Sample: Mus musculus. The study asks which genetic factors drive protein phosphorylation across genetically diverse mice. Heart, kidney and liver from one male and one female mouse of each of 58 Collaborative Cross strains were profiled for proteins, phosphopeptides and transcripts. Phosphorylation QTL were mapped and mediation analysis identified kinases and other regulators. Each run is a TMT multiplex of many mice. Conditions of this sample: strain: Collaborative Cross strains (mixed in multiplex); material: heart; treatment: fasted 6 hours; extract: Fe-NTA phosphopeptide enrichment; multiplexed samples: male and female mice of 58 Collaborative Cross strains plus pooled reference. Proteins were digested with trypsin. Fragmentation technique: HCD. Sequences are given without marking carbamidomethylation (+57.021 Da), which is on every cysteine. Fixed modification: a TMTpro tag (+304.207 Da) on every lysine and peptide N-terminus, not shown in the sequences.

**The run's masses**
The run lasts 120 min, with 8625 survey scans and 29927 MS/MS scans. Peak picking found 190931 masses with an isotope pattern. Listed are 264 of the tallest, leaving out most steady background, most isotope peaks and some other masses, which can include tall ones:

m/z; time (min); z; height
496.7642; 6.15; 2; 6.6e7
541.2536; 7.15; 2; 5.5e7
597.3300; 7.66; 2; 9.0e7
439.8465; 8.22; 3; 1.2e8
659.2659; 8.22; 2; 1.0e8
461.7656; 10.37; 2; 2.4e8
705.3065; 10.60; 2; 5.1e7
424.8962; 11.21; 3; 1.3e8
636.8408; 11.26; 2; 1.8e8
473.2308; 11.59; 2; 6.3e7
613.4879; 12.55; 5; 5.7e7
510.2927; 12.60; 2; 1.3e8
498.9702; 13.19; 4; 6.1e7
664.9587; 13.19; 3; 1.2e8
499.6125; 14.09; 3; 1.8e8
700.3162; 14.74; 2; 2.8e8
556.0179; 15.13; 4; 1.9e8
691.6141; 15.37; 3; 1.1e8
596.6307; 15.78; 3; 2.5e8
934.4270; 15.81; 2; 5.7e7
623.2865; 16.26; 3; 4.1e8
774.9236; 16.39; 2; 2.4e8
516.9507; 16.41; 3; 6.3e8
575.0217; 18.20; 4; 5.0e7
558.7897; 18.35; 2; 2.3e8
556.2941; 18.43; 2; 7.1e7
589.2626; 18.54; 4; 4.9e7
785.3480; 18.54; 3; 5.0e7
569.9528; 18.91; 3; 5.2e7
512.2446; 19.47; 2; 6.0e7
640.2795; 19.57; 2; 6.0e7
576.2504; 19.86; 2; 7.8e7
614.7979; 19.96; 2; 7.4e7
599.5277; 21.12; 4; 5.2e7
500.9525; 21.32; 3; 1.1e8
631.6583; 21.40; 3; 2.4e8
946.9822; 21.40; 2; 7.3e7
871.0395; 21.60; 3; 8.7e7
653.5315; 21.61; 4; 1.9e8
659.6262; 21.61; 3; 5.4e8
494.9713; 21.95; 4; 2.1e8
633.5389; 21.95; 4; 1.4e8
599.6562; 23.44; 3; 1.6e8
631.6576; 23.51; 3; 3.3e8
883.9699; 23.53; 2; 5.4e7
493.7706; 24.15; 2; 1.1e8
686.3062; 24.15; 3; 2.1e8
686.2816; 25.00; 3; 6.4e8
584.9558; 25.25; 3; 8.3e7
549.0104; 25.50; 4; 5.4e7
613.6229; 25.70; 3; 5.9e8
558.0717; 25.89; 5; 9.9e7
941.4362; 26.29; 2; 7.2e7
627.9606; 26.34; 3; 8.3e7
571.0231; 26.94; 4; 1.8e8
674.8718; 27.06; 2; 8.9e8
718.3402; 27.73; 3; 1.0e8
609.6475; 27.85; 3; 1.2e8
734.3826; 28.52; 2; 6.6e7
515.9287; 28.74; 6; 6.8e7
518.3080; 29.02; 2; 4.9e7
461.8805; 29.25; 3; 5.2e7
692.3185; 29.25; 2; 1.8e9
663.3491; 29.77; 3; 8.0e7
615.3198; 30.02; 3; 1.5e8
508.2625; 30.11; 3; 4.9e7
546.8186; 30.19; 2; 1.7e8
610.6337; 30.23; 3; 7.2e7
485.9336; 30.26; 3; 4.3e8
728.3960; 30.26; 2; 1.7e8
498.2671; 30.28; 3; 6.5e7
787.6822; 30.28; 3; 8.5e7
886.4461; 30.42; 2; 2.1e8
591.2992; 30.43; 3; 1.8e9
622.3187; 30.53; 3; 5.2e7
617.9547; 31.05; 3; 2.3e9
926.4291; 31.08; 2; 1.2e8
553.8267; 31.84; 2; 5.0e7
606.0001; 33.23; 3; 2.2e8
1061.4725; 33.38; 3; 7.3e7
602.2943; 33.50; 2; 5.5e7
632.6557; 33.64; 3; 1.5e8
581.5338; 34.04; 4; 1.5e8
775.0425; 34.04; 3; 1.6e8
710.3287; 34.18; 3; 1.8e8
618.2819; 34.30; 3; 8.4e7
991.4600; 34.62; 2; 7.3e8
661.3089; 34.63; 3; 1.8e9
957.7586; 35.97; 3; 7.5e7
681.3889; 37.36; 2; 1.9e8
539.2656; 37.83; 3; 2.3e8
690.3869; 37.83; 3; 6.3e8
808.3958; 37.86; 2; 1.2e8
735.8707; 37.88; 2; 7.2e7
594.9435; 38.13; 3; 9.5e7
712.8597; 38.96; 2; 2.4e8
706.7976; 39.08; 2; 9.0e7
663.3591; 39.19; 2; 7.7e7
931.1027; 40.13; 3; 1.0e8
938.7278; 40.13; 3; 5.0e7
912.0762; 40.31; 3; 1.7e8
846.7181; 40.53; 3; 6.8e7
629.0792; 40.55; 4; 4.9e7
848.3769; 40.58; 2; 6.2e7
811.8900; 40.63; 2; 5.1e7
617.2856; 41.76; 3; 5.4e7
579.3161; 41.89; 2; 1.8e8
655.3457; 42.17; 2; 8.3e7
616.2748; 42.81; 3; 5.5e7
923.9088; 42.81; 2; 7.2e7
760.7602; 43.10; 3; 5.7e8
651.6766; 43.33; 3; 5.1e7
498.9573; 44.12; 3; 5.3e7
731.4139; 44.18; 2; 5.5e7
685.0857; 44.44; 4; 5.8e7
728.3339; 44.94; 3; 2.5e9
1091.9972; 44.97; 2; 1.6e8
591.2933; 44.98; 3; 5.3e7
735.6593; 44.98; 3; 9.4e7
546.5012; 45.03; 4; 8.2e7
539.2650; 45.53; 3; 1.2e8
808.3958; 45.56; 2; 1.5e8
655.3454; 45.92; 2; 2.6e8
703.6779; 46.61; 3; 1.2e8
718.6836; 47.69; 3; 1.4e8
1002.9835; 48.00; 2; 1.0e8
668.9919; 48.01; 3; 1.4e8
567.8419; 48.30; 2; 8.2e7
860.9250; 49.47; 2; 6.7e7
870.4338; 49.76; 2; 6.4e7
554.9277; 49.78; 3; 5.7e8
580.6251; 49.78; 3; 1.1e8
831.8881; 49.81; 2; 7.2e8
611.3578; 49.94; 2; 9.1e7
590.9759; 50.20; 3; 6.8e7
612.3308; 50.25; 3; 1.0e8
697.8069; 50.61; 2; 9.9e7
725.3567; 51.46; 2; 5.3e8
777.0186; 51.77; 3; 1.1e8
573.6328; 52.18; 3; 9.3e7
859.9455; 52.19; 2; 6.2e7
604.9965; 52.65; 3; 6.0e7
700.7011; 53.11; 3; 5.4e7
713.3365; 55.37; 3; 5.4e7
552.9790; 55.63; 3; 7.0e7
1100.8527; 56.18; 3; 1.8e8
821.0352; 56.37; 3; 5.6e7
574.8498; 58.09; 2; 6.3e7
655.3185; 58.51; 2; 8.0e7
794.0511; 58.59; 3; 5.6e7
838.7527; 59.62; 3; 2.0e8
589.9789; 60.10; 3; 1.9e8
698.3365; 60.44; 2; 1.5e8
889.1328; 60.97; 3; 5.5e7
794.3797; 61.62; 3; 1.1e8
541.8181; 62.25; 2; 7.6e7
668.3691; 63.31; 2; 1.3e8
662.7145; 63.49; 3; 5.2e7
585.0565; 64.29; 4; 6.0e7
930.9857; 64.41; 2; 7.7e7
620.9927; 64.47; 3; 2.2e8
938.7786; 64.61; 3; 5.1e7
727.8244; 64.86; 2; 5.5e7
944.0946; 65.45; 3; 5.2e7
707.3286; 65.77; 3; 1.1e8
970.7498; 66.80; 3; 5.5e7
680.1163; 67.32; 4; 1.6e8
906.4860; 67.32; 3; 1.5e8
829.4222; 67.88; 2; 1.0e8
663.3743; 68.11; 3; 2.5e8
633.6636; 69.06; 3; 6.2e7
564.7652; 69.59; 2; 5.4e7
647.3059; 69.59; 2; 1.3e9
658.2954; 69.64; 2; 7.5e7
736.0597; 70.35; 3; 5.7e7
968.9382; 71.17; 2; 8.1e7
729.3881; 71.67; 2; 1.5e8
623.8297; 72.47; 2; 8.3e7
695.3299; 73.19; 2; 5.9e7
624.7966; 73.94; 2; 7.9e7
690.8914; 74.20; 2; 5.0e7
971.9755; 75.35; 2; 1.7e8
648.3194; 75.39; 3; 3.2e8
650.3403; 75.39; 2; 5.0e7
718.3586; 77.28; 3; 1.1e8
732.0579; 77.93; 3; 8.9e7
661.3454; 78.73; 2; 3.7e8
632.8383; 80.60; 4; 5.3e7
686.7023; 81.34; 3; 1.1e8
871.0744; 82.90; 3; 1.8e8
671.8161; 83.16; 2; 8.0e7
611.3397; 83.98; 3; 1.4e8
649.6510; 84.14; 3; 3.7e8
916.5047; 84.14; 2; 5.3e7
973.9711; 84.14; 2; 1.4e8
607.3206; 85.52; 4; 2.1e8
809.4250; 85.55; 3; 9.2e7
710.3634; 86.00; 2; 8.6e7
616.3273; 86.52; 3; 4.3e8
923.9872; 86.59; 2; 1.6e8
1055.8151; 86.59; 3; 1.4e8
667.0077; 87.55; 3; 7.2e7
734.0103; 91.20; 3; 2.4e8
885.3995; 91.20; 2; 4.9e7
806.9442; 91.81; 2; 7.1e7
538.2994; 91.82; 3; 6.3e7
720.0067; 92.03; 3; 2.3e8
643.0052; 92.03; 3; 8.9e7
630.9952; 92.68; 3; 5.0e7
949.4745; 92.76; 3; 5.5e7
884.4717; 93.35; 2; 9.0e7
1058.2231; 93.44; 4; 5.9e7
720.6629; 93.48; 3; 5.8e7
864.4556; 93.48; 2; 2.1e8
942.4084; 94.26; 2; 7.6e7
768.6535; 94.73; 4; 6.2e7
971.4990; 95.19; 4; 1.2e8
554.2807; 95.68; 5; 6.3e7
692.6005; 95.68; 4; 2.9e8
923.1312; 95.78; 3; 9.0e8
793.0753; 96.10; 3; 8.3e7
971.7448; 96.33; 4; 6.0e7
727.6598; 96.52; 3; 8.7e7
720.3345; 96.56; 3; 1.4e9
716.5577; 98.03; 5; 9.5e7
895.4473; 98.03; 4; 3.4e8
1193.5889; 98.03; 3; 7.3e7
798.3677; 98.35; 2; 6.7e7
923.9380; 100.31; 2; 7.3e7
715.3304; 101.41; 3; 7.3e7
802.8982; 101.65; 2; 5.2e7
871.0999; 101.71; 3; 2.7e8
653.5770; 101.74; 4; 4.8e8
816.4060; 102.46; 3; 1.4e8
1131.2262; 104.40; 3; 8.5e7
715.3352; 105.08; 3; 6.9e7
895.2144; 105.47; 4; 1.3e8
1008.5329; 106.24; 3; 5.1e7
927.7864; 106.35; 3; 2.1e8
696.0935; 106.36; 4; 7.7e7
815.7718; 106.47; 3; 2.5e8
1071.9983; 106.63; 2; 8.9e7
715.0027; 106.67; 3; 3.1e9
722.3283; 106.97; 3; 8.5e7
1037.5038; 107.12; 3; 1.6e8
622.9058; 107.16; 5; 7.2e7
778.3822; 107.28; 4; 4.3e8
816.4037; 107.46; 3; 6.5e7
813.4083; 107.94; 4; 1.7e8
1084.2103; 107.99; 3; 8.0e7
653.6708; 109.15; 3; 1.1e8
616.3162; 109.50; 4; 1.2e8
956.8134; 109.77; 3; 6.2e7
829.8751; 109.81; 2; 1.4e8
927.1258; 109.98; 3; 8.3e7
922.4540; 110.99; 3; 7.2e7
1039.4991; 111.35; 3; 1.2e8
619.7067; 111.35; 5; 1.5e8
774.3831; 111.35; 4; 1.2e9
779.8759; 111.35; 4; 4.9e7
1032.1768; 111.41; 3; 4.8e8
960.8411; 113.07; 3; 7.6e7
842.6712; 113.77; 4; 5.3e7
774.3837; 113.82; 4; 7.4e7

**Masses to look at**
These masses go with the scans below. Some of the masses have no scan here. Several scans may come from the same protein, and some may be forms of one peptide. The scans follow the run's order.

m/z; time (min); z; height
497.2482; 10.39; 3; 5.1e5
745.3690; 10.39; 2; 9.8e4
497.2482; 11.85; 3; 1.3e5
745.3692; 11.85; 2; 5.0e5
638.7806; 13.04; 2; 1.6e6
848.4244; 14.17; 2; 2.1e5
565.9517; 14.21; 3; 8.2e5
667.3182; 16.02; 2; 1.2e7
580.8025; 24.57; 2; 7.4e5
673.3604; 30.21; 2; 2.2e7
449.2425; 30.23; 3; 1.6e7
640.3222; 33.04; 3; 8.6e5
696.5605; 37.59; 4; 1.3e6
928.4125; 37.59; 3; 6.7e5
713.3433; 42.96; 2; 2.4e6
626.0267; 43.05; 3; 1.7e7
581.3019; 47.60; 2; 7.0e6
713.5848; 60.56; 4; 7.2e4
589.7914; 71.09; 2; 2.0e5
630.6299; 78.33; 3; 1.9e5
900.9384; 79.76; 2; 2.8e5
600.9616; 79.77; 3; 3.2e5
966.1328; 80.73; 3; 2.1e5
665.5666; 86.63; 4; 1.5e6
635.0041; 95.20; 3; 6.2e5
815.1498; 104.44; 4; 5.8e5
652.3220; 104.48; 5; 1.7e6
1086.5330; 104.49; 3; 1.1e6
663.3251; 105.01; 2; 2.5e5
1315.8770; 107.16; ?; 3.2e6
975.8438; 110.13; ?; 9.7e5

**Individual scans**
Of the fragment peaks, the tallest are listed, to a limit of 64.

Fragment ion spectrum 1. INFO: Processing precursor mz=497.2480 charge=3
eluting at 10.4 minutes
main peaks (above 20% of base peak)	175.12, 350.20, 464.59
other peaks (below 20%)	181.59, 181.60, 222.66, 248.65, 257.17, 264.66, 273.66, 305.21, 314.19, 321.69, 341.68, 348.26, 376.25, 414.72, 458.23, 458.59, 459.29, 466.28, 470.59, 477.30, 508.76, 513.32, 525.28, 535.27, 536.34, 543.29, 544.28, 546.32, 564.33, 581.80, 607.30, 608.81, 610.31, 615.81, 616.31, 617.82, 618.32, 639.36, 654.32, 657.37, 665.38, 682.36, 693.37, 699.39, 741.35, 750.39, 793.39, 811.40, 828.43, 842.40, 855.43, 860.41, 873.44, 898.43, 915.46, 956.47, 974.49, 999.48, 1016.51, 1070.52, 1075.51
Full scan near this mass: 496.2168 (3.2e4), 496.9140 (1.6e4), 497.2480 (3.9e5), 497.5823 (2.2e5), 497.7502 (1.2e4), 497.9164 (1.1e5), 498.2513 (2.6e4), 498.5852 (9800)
Fragment annotation:
* 175.12 = y(1)
* 222.66 = y(3)(2+)
* 376.25 = b(1)
* 477.30 = b(2)
* 564.33 = b(3)
* 693.37 = b(4)
* 750.39 = b(5)
* 314.19 = y(2)-17
* 513.32 = y(4)-98
* 257.17 = y(4)-98(2+)
* 321.69 = y(5)-98(2+)
* 699.39 = y(6)-98
* 350.20 = y(6)-98(2+)
* 828.43 = y(7)-98
* 414.72 = y(7)-98(2+)
* 915.46 = y(8)-98
* 458.23 = y(8)-98(2+)
* 1016.51 = y(9)-98
* 508.76 = y(9)-98(2+)
* 459.29 = b(2)-18
* 546.32 = b(3)-18
* 348.26 = a(1)
* 536.34 = a(3)
* 665.38 = a(4)
* 464.59 = precursor-98(3+)
* 305.21 = cleaved tag
Rank 1: ATSEGES(ph)LRR [firm]
Source protein: Striated muscle-specific serine/threonine-protein kinase (Speg, Q62407)

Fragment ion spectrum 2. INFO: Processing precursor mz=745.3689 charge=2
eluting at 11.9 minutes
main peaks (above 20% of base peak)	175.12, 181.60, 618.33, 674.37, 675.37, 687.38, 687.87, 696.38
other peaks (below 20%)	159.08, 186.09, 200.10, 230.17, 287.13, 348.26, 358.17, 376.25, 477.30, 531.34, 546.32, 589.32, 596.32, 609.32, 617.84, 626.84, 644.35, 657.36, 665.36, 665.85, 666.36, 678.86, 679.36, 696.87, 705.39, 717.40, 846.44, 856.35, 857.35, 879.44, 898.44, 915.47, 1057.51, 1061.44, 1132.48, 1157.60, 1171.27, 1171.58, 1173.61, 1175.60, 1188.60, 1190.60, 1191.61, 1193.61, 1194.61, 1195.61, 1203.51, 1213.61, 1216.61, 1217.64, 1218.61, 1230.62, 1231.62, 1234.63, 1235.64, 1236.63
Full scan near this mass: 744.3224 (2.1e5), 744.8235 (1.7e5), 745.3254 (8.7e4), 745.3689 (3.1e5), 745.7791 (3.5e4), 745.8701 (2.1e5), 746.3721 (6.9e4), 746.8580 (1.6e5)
The same neutral mass as scan 1, in a different charge state, but 2 min later. A modification may sit on another residue here, which would move the fragments between the two sites. The peaks in common include scan 1's b(1), b(2) and y(1).
Fragment annotation:
* 175.12 = y(1)
* 531.34 = y(4)
* 717.40 = y(6)
* 846.44 = y(7)
* 376.25 = b(1)
* 477.30 = b(2)
* 915.47 = y(8)-98
* 546.32 = b(3)-98
* 1217.64 = b(9)-98
* 609.32 = b(9)-98(2+)
* 348.26 = a(1)
* 696.38 = precursor-98(2+)
Rank 1: ATS(ph)EGESLRR [good]; ATSEGES(ph)LRR [speculative]
Source protein: Striated muscle-specific serine/threonine-protein kinase (Speg, Q62407)

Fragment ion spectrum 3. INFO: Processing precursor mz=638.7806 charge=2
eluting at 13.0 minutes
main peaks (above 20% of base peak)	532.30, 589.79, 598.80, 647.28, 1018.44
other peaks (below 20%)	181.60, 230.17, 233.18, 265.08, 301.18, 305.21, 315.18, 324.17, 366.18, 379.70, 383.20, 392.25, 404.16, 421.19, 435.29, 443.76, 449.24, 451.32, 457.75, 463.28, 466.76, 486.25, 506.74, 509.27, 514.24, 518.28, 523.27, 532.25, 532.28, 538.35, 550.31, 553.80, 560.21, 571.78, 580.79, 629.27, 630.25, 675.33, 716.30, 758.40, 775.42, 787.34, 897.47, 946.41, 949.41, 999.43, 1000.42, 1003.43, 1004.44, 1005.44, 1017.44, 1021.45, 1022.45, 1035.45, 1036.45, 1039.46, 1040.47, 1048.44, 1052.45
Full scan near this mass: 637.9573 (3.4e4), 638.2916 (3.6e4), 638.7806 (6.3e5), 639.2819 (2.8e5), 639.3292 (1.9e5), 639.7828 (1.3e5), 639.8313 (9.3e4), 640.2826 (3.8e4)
Fragment annotation:
* 265.08 = y(2)
* 421.19 = y(3)
* 647.28 = y(5)
* 392.25 = b(1)
* 463.28 = b(2)
* 506.74 = b(6)(2+)
* 404.16 = y(3)-17
* 629.27 = y(5)-18
* 630.25 = y(5)-17
* 716.30 = y(6)-98
* 787.34 = y(7)-98
* 532.30 = b(3)-98
* 758.40 = b(5)-98
* 457.75 = b(6)-98(2+)
* 523.27 = b(7)-98(2+)
* 435.29 = a(2)
* 589.79 = precursor-98(2+)
* 383.20 = int. PER
* 514.24 = int. PERM
* 305.21 = cleaved tag
Rank 1: SAS(ph)PERMD [firm]
Source protein: Serine/arginine-rich splicing factor 7 (Srsf7, Q8BL97)

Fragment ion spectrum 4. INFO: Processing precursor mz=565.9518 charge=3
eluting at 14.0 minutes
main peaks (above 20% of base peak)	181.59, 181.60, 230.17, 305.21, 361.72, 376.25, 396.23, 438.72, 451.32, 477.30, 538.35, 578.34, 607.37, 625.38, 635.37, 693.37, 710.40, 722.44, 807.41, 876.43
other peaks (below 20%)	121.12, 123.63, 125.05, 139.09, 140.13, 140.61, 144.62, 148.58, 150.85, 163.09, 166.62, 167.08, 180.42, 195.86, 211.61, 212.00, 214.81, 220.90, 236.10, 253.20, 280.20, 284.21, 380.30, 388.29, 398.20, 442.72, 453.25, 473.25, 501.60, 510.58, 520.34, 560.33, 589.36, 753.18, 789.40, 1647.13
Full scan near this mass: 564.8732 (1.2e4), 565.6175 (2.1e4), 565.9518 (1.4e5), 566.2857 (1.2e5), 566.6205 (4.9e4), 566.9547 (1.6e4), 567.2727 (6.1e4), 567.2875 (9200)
Fragment annotation:
* 451.32 = y(1)
* 538.35 = y(2)
* 625.38 = y(3)
* 722.44 = y(4)
* 361.72 = y(4)(2+)
* 376.25 = b(1)
* 477.30 = b(2)
* 578.34 = b(3)
* 693.37 = b(4)
* 807.41 = b(5)
* 520.34 = y(2)-18
* 607.37 = y(3)-18
* 396.23 = y(5)-98(2+)
* 453.25 = y(6)-98(2+)
* 560.33 = b(3)-18
* 789.40 = b(5)-18
* 876.43 = b(6)-98
* 305.21 = cleaved tag
Rank 1: ATTDNS(ph)PSSK [firm]
Source protein: Neuromodulin (Gap43, P06837)

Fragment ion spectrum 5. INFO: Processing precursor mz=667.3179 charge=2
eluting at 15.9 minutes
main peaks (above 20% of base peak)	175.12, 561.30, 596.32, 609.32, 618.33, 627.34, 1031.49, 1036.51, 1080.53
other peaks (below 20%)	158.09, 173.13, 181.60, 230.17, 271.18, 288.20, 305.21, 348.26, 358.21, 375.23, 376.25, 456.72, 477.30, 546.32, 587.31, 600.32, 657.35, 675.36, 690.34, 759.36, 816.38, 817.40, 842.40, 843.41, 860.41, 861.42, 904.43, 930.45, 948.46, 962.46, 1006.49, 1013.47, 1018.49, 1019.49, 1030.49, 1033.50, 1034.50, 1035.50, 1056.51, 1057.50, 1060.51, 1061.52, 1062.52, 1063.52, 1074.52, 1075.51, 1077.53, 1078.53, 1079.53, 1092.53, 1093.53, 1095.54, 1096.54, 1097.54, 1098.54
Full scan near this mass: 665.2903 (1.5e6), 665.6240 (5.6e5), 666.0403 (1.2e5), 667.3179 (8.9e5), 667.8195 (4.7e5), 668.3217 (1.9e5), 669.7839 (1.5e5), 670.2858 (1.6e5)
Relative to scan 1, the neutral mass is about 156.10 Da lighter. The peaks in common include scan 1's b(1), b(2) and y(1).
Fragment annotation:
* 175.12 = y(1)
* 288.20 = y(2)
* 375.23 = y(3)
* 561.30 = y(5)
* 690.34 = y(6)
* 376.25 = b(1)
* 477.30 = b(2)
* 158.09 = y(1)-17
* 271.18 = y(2)-17
* 358.21 = y(3)-17
* 759.36 = y(7)-98
* 860.41 = y(8)-98
* 546.32 = b(3)-98
* 675.36 = b(4)-98
* 861.42 = b(6)-98
* 948.46 = b(7)-98
* 348.26 = a(1)
* 618.33 = precursor-98(2+)
* 305.21 = cleaved tag
Rank 1: ATS(ph)EGESLR [firm]
Source protein: Striated muscle-specific serine/threonine-protein kinase (Speg, Q62407)

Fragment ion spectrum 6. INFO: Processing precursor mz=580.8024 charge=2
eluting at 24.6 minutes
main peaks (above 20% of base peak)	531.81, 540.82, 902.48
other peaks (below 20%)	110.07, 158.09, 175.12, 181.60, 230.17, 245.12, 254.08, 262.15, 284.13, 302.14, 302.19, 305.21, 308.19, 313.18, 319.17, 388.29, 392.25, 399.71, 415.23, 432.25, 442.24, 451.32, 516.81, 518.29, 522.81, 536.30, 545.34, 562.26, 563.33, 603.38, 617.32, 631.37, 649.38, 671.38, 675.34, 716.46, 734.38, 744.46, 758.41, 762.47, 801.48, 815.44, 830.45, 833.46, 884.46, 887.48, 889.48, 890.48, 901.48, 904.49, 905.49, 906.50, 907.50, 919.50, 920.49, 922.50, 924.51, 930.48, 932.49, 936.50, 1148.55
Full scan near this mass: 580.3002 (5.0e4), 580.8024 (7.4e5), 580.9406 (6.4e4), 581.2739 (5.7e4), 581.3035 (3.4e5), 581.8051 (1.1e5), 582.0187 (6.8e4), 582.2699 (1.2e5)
Fragment annotation:
* 175.12 = y(1)
* 262.15 = y(2)
* 319.17 = y(3)
* 432.25 = y(4)
* 545.34 = y(5)
* 392.25 = b(1)
* 158.09 = y(1)-17
* 245.12 = y(2)-17
* 302.14 = y(3)-17
* 415.23 = y(4)-17
* 671.38 = y(7)-98
* 518.29 = b(3)-98
* 631.37 = b(4)-98
* 744.46 = b(5)-98
* 801.48 = b(6)-98
* 531.81 = precursor-98(2+)
* 305.21 = cleaved tag
Rank 1: SGS(ph)IIGSR [fair]
Source protein: Serine/arginine-rich splicing factor 7 (Srsf7, Q8BL97), if the peptide is right

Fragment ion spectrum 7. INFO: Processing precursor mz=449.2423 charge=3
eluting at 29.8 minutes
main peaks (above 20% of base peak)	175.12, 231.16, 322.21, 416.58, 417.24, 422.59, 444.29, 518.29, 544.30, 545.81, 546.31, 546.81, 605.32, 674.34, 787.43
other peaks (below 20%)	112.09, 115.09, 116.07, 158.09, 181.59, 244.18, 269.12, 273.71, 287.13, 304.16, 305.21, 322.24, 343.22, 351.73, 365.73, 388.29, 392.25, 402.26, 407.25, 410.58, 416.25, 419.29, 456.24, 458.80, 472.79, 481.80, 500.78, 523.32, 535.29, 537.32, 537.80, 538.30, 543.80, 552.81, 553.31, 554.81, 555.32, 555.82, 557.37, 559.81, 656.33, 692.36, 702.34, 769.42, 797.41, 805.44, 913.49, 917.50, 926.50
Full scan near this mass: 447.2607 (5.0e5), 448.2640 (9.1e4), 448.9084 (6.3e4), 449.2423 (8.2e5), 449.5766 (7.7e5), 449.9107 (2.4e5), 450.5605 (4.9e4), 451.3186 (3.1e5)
Fragment annotation:
* 175.12 = y(1)
* 304.16 = y(2)
* 417.24 = y(3)
* 518.29 = y(4)
* 605.32 = y(5)
* 231.16 = b(1)(2+)
* 158.09 = y(1)-17
* 287.13 = y(2)-17
* 674.34 = y(6)-98
* 787.43 = y(7)-98
* 557.37 = b(2)-17
* 322.21 = b(3)-98(2+)
* 365.73 = b(4)-98(2+)
* 416.25 = b(5)-98(2+)
* 456.24 = b(5)-18(2+)
* 472.79 = b(6)-98(2+)
* 537.32 = b(7)-98(2+)
* 416.58 = precursor-98(3+)
* 112.09 = R-17 immonium
* 305.21 = cleaved tag
Rank 1: RLS(ph)STLER [firm]
Source protein: Striated muscle-specific serine/threonine-protein kinase (Speg, Q62407)

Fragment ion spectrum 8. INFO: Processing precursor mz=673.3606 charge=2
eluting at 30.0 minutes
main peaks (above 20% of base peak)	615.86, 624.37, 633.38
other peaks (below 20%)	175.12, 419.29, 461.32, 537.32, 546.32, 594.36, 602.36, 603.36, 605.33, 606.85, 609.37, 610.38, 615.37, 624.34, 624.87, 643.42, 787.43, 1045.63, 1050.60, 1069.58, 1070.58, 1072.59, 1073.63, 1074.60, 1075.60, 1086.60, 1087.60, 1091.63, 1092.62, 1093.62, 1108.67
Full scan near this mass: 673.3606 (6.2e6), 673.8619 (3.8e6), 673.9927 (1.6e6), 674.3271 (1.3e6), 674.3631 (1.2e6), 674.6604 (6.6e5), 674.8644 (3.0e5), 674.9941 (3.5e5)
Fragment annotation:
* 175.12 = y(1)
* 605.33 = y(5)
* 461.32 = b(1)
* 787.43 = y(7)-98
* 643.42 = b(3)-98
* 1073.63 = b(7)-98
* 537.32 = b(7)-98(2+)
* 624.37 = precursor-98(2+)
Rank 1: RLS(ph)STLER [good]
Source protein: Striated muscle-specific serine/threonine-protein kinase (Speg, Q62407)

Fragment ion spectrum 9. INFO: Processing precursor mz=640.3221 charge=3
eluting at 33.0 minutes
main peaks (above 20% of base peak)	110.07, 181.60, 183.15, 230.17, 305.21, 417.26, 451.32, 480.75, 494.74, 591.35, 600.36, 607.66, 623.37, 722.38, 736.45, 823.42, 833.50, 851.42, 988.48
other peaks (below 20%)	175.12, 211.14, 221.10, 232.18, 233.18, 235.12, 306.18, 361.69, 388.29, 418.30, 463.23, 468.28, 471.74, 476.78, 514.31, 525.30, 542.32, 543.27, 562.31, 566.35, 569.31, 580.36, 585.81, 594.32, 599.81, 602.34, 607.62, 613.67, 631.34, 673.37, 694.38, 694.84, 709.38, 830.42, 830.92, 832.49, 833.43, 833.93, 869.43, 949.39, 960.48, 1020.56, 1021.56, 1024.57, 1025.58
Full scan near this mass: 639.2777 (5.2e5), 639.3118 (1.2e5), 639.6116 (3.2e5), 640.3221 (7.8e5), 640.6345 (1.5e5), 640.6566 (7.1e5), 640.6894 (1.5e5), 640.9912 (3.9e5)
Fragment annotation:
* 451.32 = y(1)
* 566.35 = y(2)
* 623.37 = y(3)
* 736.45 = y(4)
* 833.50 = y(5)
* 417.26 = y(5)(2+)
* 468.28 = b(1)
* 525.30 = b(2)
* 949.39 = b(5)
* 476.78 = y(6)-18(2+)
* 594.32 = b(3)-98
* 722.38 = b(4)-98
* 851.42 = b(5)-98
* 988.48 = b(6)-98
* 494.74 = b(6)-98(2+)
* 543.27 = b(7)-98(2+)
* 599.81 = b(8)-98(2+)
* 607.66 = precursor-98(3+)
* 183.15 = int. PI-28
* 211.14 = int. PI
* 235.12 = int. HP
* 110.07 = H immonium
* 305.21 = cleaved tag
Rank 1: YGS(ph)QEHPIGDK [firm]
Source protein: Ras GTPase-activating protein 3 (Rasa3, Q60790)

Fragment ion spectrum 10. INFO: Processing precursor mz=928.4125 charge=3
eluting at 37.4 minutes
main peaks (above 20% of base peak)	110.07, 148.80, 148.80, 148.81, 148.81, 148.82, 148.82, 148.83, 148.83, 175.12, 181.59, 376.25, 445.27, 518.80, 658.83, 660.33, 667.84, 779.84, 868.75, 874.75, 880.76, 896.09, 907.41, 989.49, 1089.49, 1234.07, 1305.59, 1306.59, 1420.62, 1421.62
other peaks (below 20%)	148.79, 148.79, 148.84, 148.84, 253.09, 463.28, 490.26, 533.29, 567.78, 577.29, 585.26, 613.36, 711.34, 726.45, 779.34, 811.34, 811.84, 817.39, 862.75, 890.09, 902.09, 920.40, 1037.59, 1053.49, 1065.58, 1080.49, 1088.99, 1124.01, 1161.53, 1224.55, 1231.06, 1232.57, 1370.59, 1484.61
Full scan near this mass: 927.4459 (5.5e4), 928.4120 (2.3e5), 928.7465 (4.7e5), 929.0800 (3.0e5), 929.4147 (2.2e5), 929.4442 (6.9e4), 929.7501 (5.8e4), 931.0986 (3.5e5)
Fragment annotation:
* 175.12 = y(1)
* 490.26 = y(4)
* 577.29 = y(5)
* 1053.49 = y(9)
* 1484.61 = y(14)
* 811.34 = y(15)(2+)
* 376.25 = b(1)
* 711.34 = b(4)
* 660.33 = y(6)-64
* 989.49 = y(9)-64
* 1161.53 = y(11)-64
* 1305.59 = y(13)-64
* 1420.62 = y(14)-64
* 779.34 = y(15)-64(2+)
* 445.27 = b(2)-98
* 613.36 = b(4)-98
* 726.45 = b(5)-98
* 658.83 = b(11)-98(2+)
* 110.07 = H immonium
* 779.84 = y(15)-64(2+) 13C
* 811.84 = y(15)(2+) 13C
* 1306.59 = y(13)-64 13C
* 1421.62 = y(14)-64 13C
Rank 1: AS(ph)PALGSGHHDGSGDSLEM(ox)SSLDR [firm]
Source protein: Mitochondrial import receptor subunit TOM70 (Tomm70, Q9CZW5)

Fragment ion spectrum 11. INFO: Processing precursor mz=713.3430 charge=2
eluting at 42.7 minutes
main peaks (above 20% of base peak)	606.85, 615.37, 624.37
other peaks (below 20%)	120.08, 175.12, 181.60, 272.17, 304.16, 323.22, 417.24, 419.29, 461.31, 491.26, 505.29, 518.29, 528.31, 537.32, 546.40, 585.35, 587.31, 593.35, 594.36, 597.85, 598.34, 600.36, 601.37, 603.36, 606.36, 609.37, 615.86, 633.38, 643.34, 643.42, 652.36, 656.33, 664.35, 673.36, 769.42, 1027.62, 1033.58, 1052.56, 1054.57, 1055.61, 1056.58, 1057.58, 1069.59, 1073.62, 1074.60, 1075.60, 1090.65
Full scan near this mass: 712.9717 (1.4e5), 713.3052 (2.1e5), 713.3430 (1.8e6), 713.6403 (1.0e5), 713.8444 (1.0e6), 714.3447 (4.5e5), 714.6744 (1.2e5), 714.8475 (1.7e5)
Compared with scan 7, the neutral mass is about 79.97 Da heavier. The peaks in common include that scan's y(1), y(2), y(3) and y(4).
Fragment annotation:
* 175.12 = y(1)
* 304.16 = y(2)
* 417.24 = y(3)
* 518.29 = y(4)
* 461.31 = b(1)
* 587.31 = y(5)-98
* 643.42 = b(3)-98
* 546.40 = a(2)
* 664.35 = precursor-98(2+)
Rank 1: RLS(ph)S(ph)TLER [good]
Source protein: Striated muscle-specific serine/threonine-protein kinase (Speg, Q62407)

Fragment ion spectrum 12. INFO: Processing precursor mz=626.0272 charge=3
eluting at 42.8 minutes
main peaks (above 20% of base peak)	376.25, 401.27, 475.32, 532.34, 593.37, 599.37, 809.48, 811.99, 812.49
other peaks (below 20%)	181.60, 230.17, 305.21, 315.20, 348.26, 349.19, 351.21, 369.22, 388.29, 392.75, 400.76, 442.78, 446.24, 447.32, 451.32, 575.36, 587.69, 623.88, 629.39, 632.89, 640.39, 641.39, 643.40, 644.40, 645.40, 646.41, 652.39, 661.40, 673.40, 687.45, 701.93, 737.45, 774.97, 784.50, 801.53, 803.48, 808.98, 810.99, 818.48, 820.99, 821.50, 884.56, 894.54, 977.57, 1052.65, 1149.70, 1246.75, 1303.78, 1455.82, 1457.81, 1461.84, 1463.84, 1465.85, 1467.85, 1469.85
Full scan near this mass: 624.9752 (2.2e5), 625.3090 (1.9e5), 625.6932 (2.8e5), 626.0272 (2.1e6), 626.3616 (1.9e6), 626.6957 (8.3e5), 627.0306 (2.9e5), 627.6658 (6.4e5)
Fragment annotation:
* 451.32 = y(1)
* 801.53 = y(4)
* 401.27 = y(4)(2+)
* 376.25 = b(1)
* 475.32 = b(2)
* 532.34 = b(3)
* 629.39 = b(4)
* 894.54 = b(7)
* 687.45 = y(3)-17
* 784.50 = y(4)-17
* 392.75 = y(4)-17(2+)
* 884.56 = y(5)-98
* 442.78 = y(5)-98(2+)
* 1052.65 = y(7)-98
* 1149.70 = y(8)-98
* 575.36 = y(8)-98(2+)
* 1246.75 = y(9)-98
* 623.88 = y(9)-98(2+)
* 1303.78 = y(10)-98
* 652.39 = y(10)-98(2+)
* 701.93 = y(11)-98(2+)
* 977.57 = b(8)-98
* 348.26 = a(1)
* 447.32 = a(2)
* 593.37 = precursor-98(3+)
* 349.19 = int. GPPP
* 351.21 = int. PPR
* 305.21 = cleaved tag
Rank 1: AVGPPPAT(ph)PPRK [firm]
Source protein: Striated muscle-specific serine/threonine-protein kinase (Speg, Q62407)

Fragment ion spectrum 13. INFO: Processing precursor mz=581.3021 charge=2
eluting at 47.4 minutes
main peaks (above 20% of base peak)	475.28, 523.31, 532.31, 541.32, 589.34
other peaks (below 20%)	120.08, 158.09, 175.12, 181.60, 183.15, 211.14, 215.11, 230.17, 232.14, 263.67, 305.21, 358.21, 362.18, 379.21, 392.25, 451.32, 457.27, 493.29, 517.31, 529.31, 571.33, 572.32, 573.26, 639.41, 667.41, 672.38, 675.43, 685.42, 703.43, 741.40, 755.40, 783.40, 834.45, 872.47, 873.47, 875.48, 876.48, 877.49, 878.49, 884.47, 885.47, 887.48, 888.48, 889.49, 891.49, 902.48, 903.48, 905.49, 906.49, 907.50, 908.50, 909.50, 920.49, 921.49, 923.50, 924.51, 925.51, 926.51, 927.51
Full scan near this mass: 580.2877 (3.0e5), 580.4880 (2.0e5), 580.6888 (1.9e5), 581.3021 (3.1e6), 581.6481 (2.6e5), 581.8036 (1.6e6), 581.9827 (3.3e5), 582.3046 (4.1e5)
Fragment annotation:
* 175.12 = y(1)
* 232.14 = y(2)
* 379.21 = y(3)
* 589.34 = y(5)
* 392.25 = b(1)
* 573.26 = b(2)
* 783.40 = b(4)
* 158.09 = y(1)-17
* 215.11 = y(2)-17
* 362.18 = y(3)-17
* 572.32 = y(5)-17
* 672.38 = y(6)-98
* 475.28 = b(2)-98
* 685.42 = b(4)-98
* 755.40 = a(4)
* 532.31 = precursor-98(2+)
* 358.21 = int. PLF
* 120.08 = F immonium
* 305.21 = cleaved tag
Rank 1: ST(ph)PLFGR [firm]
Source protein: Striated muscle-specific serine/threonine-protein kinase (Speg, Q62407)

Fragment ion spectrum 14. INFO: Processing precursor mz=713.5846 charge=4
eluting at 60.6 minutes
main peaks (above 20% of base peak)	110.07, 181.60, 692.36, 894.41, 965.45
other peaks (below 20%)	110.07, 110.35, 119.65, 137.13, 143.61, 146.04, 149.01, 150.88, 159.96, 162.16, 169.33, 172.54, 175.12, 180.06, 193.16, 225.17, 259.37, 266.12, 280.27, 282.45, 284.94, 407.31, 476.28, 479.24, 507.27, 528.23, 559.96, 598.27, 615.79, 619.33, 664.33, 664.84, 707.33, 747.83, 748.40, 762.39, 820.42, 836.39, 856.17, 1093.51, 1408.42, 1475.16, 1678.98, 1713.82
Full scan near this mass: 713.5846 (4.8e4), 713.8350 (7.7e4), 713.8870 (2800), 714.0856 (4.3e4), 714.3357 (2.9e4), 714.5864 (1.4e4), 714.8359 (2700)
Fragment annotation:
* 175.12 = y(1)
* 476.28 = y(4)
* 692.36 = y(6)
* 894.41 = y(8)
* 965.45 = y(9)
* 1093.51 = y(10)
* 615.79 = y(11)(2+)
* 507.27 = b(2)
* 528.23 = b(6)(2+)
* 707.33 = b(4)-98
* 820.42 = b(5)-98
* 479.24 = b(6)-98(2+)
* 664.33 = b(9)-98(2+)
* 762.39 = b(11)-98(2+)
* 266.12 = int. HQ
* 110.07 = H immonium
Rank 1: SDS(ph)MIHLQEPVHQASDSETLSR [good]; S(ph)DSMIHLQEPVHQASDSETLSR [speculative]
Source protein: Zinc finger FYVE domain-containing protein 26 (Zfyve26, Q5DU37)

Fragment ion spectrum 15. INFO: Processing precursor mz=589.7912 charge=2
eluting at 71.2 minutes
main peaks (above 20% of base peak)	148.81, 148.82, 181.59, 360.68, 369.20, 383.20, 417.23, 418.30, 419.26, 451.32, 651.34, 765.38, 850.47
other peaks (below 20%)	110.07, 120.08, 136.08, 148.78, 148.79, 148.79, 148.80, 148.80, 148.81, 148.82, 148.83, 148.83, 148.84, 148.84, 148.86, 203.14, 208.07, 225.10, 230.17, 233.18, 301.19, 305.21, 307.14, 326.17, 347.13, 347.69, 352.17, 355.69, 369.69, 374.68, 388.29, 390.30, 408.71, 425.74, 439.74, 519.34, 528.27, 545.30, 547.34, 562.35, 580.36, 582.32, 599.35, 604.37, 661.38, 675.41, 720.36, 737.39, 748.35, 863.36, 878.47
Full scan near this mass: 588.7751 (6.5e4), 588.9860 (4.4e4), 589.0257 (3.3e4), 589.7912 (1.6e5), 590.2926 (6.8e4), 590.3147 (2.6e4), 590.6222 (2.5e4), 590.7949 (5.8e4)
Fragment annotation:
* 203.14 = y(2)
* 419.26 = b(1)
* 582.32 = b(2)
* 863.36 = b(4)
* 651.34 = b(3)-98
* 765.38 = b(4)-98
* 878.47 = b(5)-98
* 136.08 = Y immonium
* 305.21 = cleaved tag
Rank 1: NYS(ph)NLLA [firm]
Source protein: Metaxin-2 (Mtx2, O88441)

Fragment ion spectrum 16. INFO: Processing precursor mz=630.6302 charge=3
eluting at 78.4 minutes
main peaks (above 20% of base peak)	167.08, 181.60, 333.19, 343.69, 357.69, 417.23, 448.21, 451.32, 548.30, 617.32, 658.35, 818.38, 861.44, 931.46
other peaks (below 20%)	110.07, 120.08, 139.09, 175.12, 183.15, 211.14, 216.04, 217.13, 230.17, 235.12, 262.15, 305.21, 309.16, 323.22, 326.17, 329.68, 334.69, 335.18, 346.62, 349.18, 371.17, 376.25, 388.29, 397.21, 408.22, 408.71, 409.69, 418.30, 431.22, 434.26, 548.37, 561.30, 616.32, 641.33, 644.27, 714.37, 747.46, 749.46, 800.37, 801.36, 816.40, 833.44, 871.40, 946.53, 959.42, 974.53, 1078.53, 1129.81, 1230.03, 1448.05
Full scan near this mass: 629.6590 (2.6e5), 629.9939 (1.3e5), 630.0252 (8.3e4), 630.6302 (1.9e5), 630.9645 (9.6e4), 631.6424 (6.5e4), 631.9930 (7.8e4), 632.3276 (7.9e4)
Fragment annotation:
* 175.12 = y(1)
* 262.15 = y(2)
* 333.19 = y(3)
* 448.21 = y(4)
* 561.30 = y(5)
* 658.35 = y(6)
* 329.68 = y(6)(2+)
* 818.38 = y(7)
* 409.69 = y(7)(2+)
* 931.46 = y(8)
* 1078.53 = y(9)
* 434.26 = b(1)
* 548.30 = b(2)
* 959.42 = b(5)
* 641.33 = y(6)-17
* 800.37 = y(7)-18
* 801.36 = y(7)-17
* 617.32 = b(3)-98
* 714.37 = b(4)-98
* 861.44 = b(5)-98
* 974.53 = b(6)-98
* 183.15 = int. PL-28
* 211.14 = int. PL
* 326.17 = int. PLD
* 371.17 = int. LCP
* 397.21 = int. PLDA
* 120.08 = F immonium
* 305.21 = cleaved tag
Rank 1: ENS(ph)PFLCPLDASR [firm]
Source protein: Solute carrier family 12 member 4 (Slc12a4, Q9JIS8)

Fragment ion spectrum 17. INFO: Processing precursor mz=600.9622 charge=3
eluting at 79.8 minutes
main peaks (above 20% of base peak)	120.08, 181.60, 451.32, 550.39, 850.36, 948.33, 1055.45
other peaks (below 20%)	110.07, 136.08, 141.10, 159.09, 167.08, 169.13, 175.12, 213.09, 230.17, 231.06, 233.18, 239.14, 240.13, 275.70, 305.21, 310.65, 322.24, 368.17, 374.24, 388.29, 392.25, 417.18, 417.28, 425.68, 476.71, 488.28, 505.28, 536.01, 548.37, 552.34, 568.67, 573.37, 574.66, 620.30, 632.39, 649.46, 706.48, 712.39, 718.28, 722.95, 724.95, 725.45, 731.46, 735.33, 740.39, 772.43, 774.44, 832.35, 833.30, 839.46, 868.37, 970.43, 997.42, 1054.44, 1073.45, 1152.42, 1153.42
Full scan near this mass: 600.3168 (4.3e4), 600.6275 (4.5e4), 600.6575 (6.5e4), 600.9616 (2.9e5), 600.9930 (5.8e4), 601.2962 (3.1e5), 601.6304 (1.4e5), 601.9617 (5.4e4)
Fragment annotation:
* 451.32 = y(1)
* 550.39 = y(2)
* 275.70 = y(2)(2+)
* 649.46 = y(3)
* 706.48 = y(4)
* 718.28 = b(3)
* 833.30 = b(4)
* 948.33 = b(5)
* 1152.42 = b(7)
* 505.28 = b(2)-98
* 620.30 = b(3)-98
* 735.33 = b(4)-98
* 850.36 = b(5)-98
* 997.42 = b(6)-98
* 1054.44 = b(7)-98
* 231.06 = int. DD
* 120.08 = F immonium
* 305.21 = cleaved tag
Rank 1: S(ph)MDDDFGVVK [firm]
Source protein: Segment polarity protein dishevelled homolog DVL-3 (Dvl3, Q61062)

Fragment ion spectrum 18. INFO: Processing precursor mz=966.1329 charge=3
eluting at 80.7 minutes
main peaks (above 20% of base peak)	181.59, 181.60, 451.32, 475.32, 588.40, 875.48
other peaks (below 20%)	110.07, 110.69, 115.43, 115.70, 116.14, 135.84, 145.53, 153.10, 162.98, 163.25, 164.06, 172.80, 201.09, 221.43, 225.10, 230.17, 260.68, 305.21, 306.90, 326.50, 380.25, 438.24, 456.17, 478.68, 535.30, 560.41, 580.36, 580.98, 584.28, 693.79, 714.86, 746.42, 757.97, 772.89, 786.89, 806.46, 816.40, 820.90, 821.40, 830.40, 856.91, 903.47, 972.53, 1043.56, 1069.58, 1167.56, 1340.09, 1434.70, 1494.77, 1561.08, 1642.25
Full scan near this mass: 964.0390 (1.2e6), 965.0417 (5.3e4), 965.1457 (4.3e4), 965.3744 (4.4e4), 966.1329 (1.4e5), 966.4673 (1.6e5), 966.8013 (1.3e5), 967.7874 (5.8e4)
Fragment annotation:
* 451.32 = y(1)
* 580.36 = y(2)
* 806.46 = y(4)
* 1167.56 = y(7)
* 584.28 = y(7)(2+)
* 475.32 = b(2)
* 588.40 = b(3)
* 1043.56 = b(7)
* 1434.70 = b(10)
* 875.48 = y(5)-98
* 438.24 = y(5)-98(2+)
* 972.53 = y(6)-98
* 1069.58 = y(7)-98
* 535.30 = y(7)-98(2+)
* 820.90 = b(12)-18(2+)
* 856.91 = b(13)-17(2+)
* 560.41 = a(3)
* 225.10 = int. HS
* 456.17 = int. PDEN
* 110.07 = H immonium
* 305.21 = cleaved tag
Rank 1: LGIPDENFEDHSAPPS(ph)PEEK [firm]
Source protein: Mitogen-activated protein kinase kinase kinase 5 (Map3k5, O35099)

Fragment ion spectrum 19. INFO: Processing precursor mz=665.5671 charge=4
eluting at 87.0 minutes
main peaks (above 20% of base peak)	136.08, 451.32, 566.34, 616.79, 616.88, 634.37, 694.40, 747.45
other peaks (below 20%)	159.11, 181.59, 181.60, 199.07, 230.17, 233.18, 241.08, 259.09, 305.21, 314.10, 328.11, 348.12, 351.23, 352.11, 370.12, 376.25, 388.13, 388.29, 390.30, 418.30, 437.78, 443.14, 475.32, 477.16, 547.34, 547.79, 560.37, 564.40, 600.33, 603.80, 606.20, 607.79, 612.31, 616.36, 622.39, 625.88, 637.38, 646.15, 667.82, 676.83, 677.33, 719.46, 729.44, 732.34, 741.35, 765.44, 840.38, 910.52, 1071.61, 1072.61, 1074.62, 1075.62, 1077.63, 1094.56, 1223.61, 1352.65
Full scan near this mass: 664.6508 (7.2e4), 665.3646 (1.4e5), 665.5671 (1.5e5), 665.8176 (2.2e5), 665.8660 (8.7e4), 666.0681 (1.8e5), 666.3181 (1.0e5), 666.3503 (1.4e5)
Fragment annotation:
* 451.32 = y(1)
* 566.34 = y(2)
* 637.38 = y(3)
* 694.40 = y(4)
* 765.44 = y(5)
* 418.30 = b(1)
* 547.34 = b(2)
* 634.37 = b(3)
* 747.45 = b(4)
* 910.52 = b(5)
* 616.36 = b(3)-18
* 729.44 = b(4)-18
* 1094.56 = b(7)-98
* 1223.61 = b(8)-98
* 1352.65 = b(9)-98
* 390.30 = a(1)
* 719.46 = a(4)
* 241.08 = int. EE-18
* 259.09 = int. EE
* 370.12 = int. EEE-18
* 388.13 = int. EEE
* 136.08 = Y immonium
* 305.21 = cleaved tag
Rank 1: LESLYS(ph)DEEEESVAGADK [firm]
Source protein: Solute carrier family 12 member 4 (Slc12a4, Q9JIS8)

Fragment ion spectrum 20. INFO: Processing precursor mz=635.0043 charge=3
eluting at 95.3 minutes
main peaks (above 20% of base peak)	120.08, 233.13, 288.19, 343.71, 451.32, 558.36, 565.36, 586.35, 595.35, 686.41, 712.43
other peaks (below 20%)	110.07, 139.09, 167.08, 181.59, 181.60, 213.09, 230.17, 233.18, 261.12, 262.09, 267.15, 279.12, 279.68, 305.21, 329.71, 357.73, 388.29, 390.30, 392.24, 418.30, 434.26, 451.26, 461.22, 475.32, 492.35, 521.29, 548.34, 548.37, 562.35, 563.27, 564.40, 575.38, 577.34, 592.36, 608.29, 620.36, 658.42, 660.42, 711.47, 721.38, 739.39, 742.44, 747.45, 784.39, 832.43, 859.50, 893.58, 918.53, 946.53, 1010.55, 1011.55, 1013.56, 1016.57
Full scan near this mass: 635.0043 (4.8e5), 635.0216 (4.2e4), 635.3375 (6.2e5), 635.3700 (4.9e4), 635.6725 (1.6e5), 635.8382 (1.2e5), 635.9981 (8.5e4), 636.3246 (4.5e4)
Fragment annotation:
* 451.32 = y(1)
* 565.36 = y(2)
* 712.43 = y(3)
* 859.50 = y(4)
* 418.30 = b(1)
* 475.32 = b(2)
* 784.39 = b(4)
* 548.34 = y(2)-17
* 558.36 = b(3)-98
* 686.41 = b(4)-98
* 946.53 = b(6)-98
* 390.30 = a(1)
* 120.08 = F immonium
* 305.21 = cleaved tag
Rank 1: LGT(ph)QPYFFNK [firm]
Source protein: Metaxin-2 (Mtx2, O88441)

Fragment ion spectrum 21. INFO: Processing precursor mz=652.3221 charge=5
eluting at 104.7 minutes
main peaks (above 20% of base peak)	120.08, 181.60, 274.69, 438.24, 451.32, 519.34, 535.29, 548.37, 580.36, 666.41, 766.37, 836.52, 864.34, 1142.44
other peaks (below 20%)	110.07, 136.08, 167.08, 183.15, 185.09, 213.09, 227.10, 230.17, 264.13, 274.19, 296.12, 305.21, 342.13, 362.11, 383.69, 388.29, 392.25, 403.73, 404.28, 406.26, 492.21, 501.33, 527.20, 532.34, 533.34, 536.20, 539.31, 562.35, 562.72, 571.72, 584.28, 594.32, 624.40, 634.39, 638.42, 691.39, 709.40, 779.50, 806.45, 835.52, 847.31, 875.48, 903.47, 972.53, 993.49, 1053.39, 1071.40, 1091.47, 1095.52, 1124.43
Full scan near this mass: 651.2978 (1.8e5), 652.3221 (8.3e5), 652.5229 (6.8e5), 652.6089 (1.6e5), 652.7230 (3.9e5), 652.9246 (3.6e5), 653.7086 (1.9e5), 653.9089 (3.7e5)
Relative to scan 18, this peptide measures about 361.20 Da heavier. Shared peaks include scan 18's y(1), y(2), y(4) and y(7)(2+). Moved by the same mass: that scan's b(2) to 836.52 (b(5) here).
Fragment annotation:
* 451.32 = y(1)
* 580.36 = y(2)
* 709.40 = y(3)
* 806.45 = y(4)
* 403.73 = y(4)(2+)
* 584.28 = y(7)(2+)
* 406.26 = b(1)
* 519.34 = b(2)
* 666.41 = b(3)
* 779.50 = b(4)
* 836.52 = b(5)
* 562.35 = y(2)-18
* 691.39 = y(3)-18
* 875.48 = y(5)-98
* 438.24 = y(5)-98(2+)
* 972.53 = y(6)-98
* 535.29 = y(7)-98(2+)
* 501.33 = b(2)-18
* 638.42 = a(3)
* 185.09 = int. PD-28
* 213.09 = int. PD
* 227.10 = int. PE
* 342.13 = int. PDE
* 362.11 = int. PPS(ph)
* 110.07 = H immonium
* 120.08 = F immonium
* 305.21 = cleaved tag
Rank 1: TLFLGIPDENFEDHSAPPS(ph)PEEK [firm]
Source protein: Mitogen-activated protein kinase kinase kinase 5 (Map3k5, O35099)

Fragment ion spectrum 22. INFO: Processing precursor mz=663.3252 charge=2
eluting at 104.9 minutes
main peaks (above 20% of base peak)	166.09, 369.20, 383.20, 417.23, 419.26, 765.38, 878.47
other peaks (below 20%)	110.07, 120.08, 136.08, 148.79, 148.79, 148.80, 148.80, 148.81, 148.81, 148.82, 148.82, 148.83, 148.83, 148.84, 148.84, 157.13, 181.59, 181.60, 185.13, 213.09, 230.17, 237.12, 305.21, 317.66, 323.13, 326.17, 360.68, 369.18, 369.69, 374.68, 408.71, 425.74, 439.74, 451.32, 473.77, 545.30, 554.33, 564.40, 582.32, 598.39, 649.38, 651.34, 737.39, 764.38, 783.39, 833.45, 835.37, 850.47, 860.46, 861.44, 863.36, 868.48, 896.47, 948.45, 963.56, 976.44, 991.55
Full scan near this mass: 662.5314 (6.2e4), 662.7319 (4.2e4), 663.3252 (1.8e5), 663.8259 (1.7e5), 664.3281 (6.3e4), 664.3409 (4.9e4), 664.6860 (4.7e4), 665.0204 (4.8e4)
Compared with scan 15, the neutral mass is about 147.07 Da heavier. Recurring here: that scan's b(1), b(2) and b(4).
Fragment annotation:
* 166.09 = y(1)
* 237.12 = y(2)
* 419.26 = b(1)
* 582.32 = b(2)
* 863.36 = b(4)
* 976.44 = b(5)
* 651.34 = b(3)-98
* 765.38 = b(4)-98
* 878.47 = b(5)-98
* 991.55 = b(6)-98
* 554.33 = a(2)
* 835.37 = a(4)
* 948.45 = a(5)
* 157.13 = int. LA-28
* 185.13 = int. LA
* 120.08 = F immonium
* 136.08 = Y immonium
* 305.21 = cleaved tag
Rank 1: NYS(ph)NLLAF [firm]
Source protein: Metaxin-2 (Mtx2, O88441)

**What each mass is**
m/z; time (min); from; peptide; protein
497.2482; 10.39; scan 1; ATSEGES(ph)LRR; Speg
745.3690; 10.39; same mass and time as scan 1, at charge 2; ATSEGES(ph)LRR; Speg
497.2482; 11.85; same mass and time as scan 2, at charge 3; ATS(ph)EGESLRR (site uncertain); Speg
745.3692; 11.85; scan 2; ATS(ph)EGESLRR (site uncertain); Speg
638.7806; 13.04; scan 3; SAS(ph)PERMD; Srsf7
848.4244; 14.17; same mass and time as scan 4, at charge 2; ATTDNS(ph)PSSK; Gap43
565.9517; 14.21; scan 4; ATTDNS(ph)PSSK; Gap43
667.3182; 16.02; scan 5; ATS(ph)EGESLR; Speg
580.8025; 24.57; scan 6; SGS(ph)IIGSR (uncertain); Srsf7, if the peptide is right
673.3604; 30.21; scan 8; RLS(ph)STLER; Speg
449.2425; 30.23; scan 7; RLS(ph)STLER; Speg
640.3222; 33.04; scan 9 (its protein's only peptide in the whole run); YGS(ph)QEHPIGDK; Rasa3 (rests on one peptide)
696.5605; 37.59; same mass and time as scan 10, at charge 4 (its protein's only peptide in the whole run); AS(ph)PALGSGHHDGSGDSLEM(ox)SSLDR; Tomm70 (rests on one peptide)
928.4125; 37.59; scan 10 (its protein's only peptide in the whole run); AS(ph)PALGSGHHDGSGDSLEM(ox)SSLDR; Tomm70 (rests on one peptide)
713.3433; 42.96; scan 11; RLS(ph)S(ph)TLER; Speg
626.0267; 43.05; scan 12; AVGPPPAT(ph)PPRK; Speg
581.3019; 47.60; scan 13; ST(ph)PLFGR; Speg
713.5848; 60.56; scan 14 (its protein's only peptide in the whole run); SDS(ph)MIHLQEPVHQASDSETLSR (site uncertain); Zfyve26 (rests on one peptide)
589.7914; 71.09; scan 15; NYS(ph)NLLA; Mtx2
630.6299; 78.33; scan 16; ENS(ph)PFLCPLDASR; Slc12a4
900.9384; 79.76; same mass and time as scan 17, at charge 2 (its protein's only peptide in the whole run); S(ph)MDDDFGVVK; Dvl3 (rests on one peptide)
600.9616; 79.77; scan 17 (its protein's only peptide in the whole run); S(ph)MDDDFGVVK; Dvl3 (rests on one peptide)
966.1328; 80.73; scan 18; LGIPDENFEDHSAPPS(ph)PEEK; Map3k5
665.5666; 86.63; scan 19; LESLYS(ph)DEEEESVAGADK; Slc12a4
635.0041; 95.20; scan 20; LGT(ph)QPYFFNK; Mtx2
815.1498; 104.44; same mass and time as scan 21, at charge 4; TLFLGIPDENFEDHSAPPS(ph)PEEK; Map3k5
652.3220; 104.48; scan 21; TLFLGIPDENFEDHSAPPS(ph)PEEK; Map3k5
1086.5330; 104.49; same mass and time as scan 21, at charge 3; TLFLGIPDENFEDHSAPPS(ph)PEEK; Map3k5
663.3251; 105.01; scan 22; NYS(ph)NLLAF; Mtx2
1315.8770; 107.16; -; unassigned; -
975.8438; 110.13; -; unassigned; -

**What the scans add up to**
- Scans 1, 2, 5, 7, 8, 11, 12 and 13: 5 peptides of Striated muscle-specific serine/threonine-protein kinase (Speg, Q62407). These scans cover residues 2459-2466, 2487-2493, 2497-2506 and 2840-2851 of its 3262 residues.
- Scans 15, 20 and 22: 3 peptides of Metaxin-2 (Mtx2, O88441). These scans cover residues 197-206 and 238-245 of its 263 residues.
- Scans 16 and 19: 2 peptides of Solute carrier family 12 member 4 (Slc12a4, Q9JIS8). These scans cover residues 45-57 and 962-979 of its 1085 residues.
- Scans 18 and 21: 2 peptides of Mitogen-activated protein kinase kinase kinase 5 (Map3k5, O35099). These scans cover residues 1022-1044 of its 1380 residues.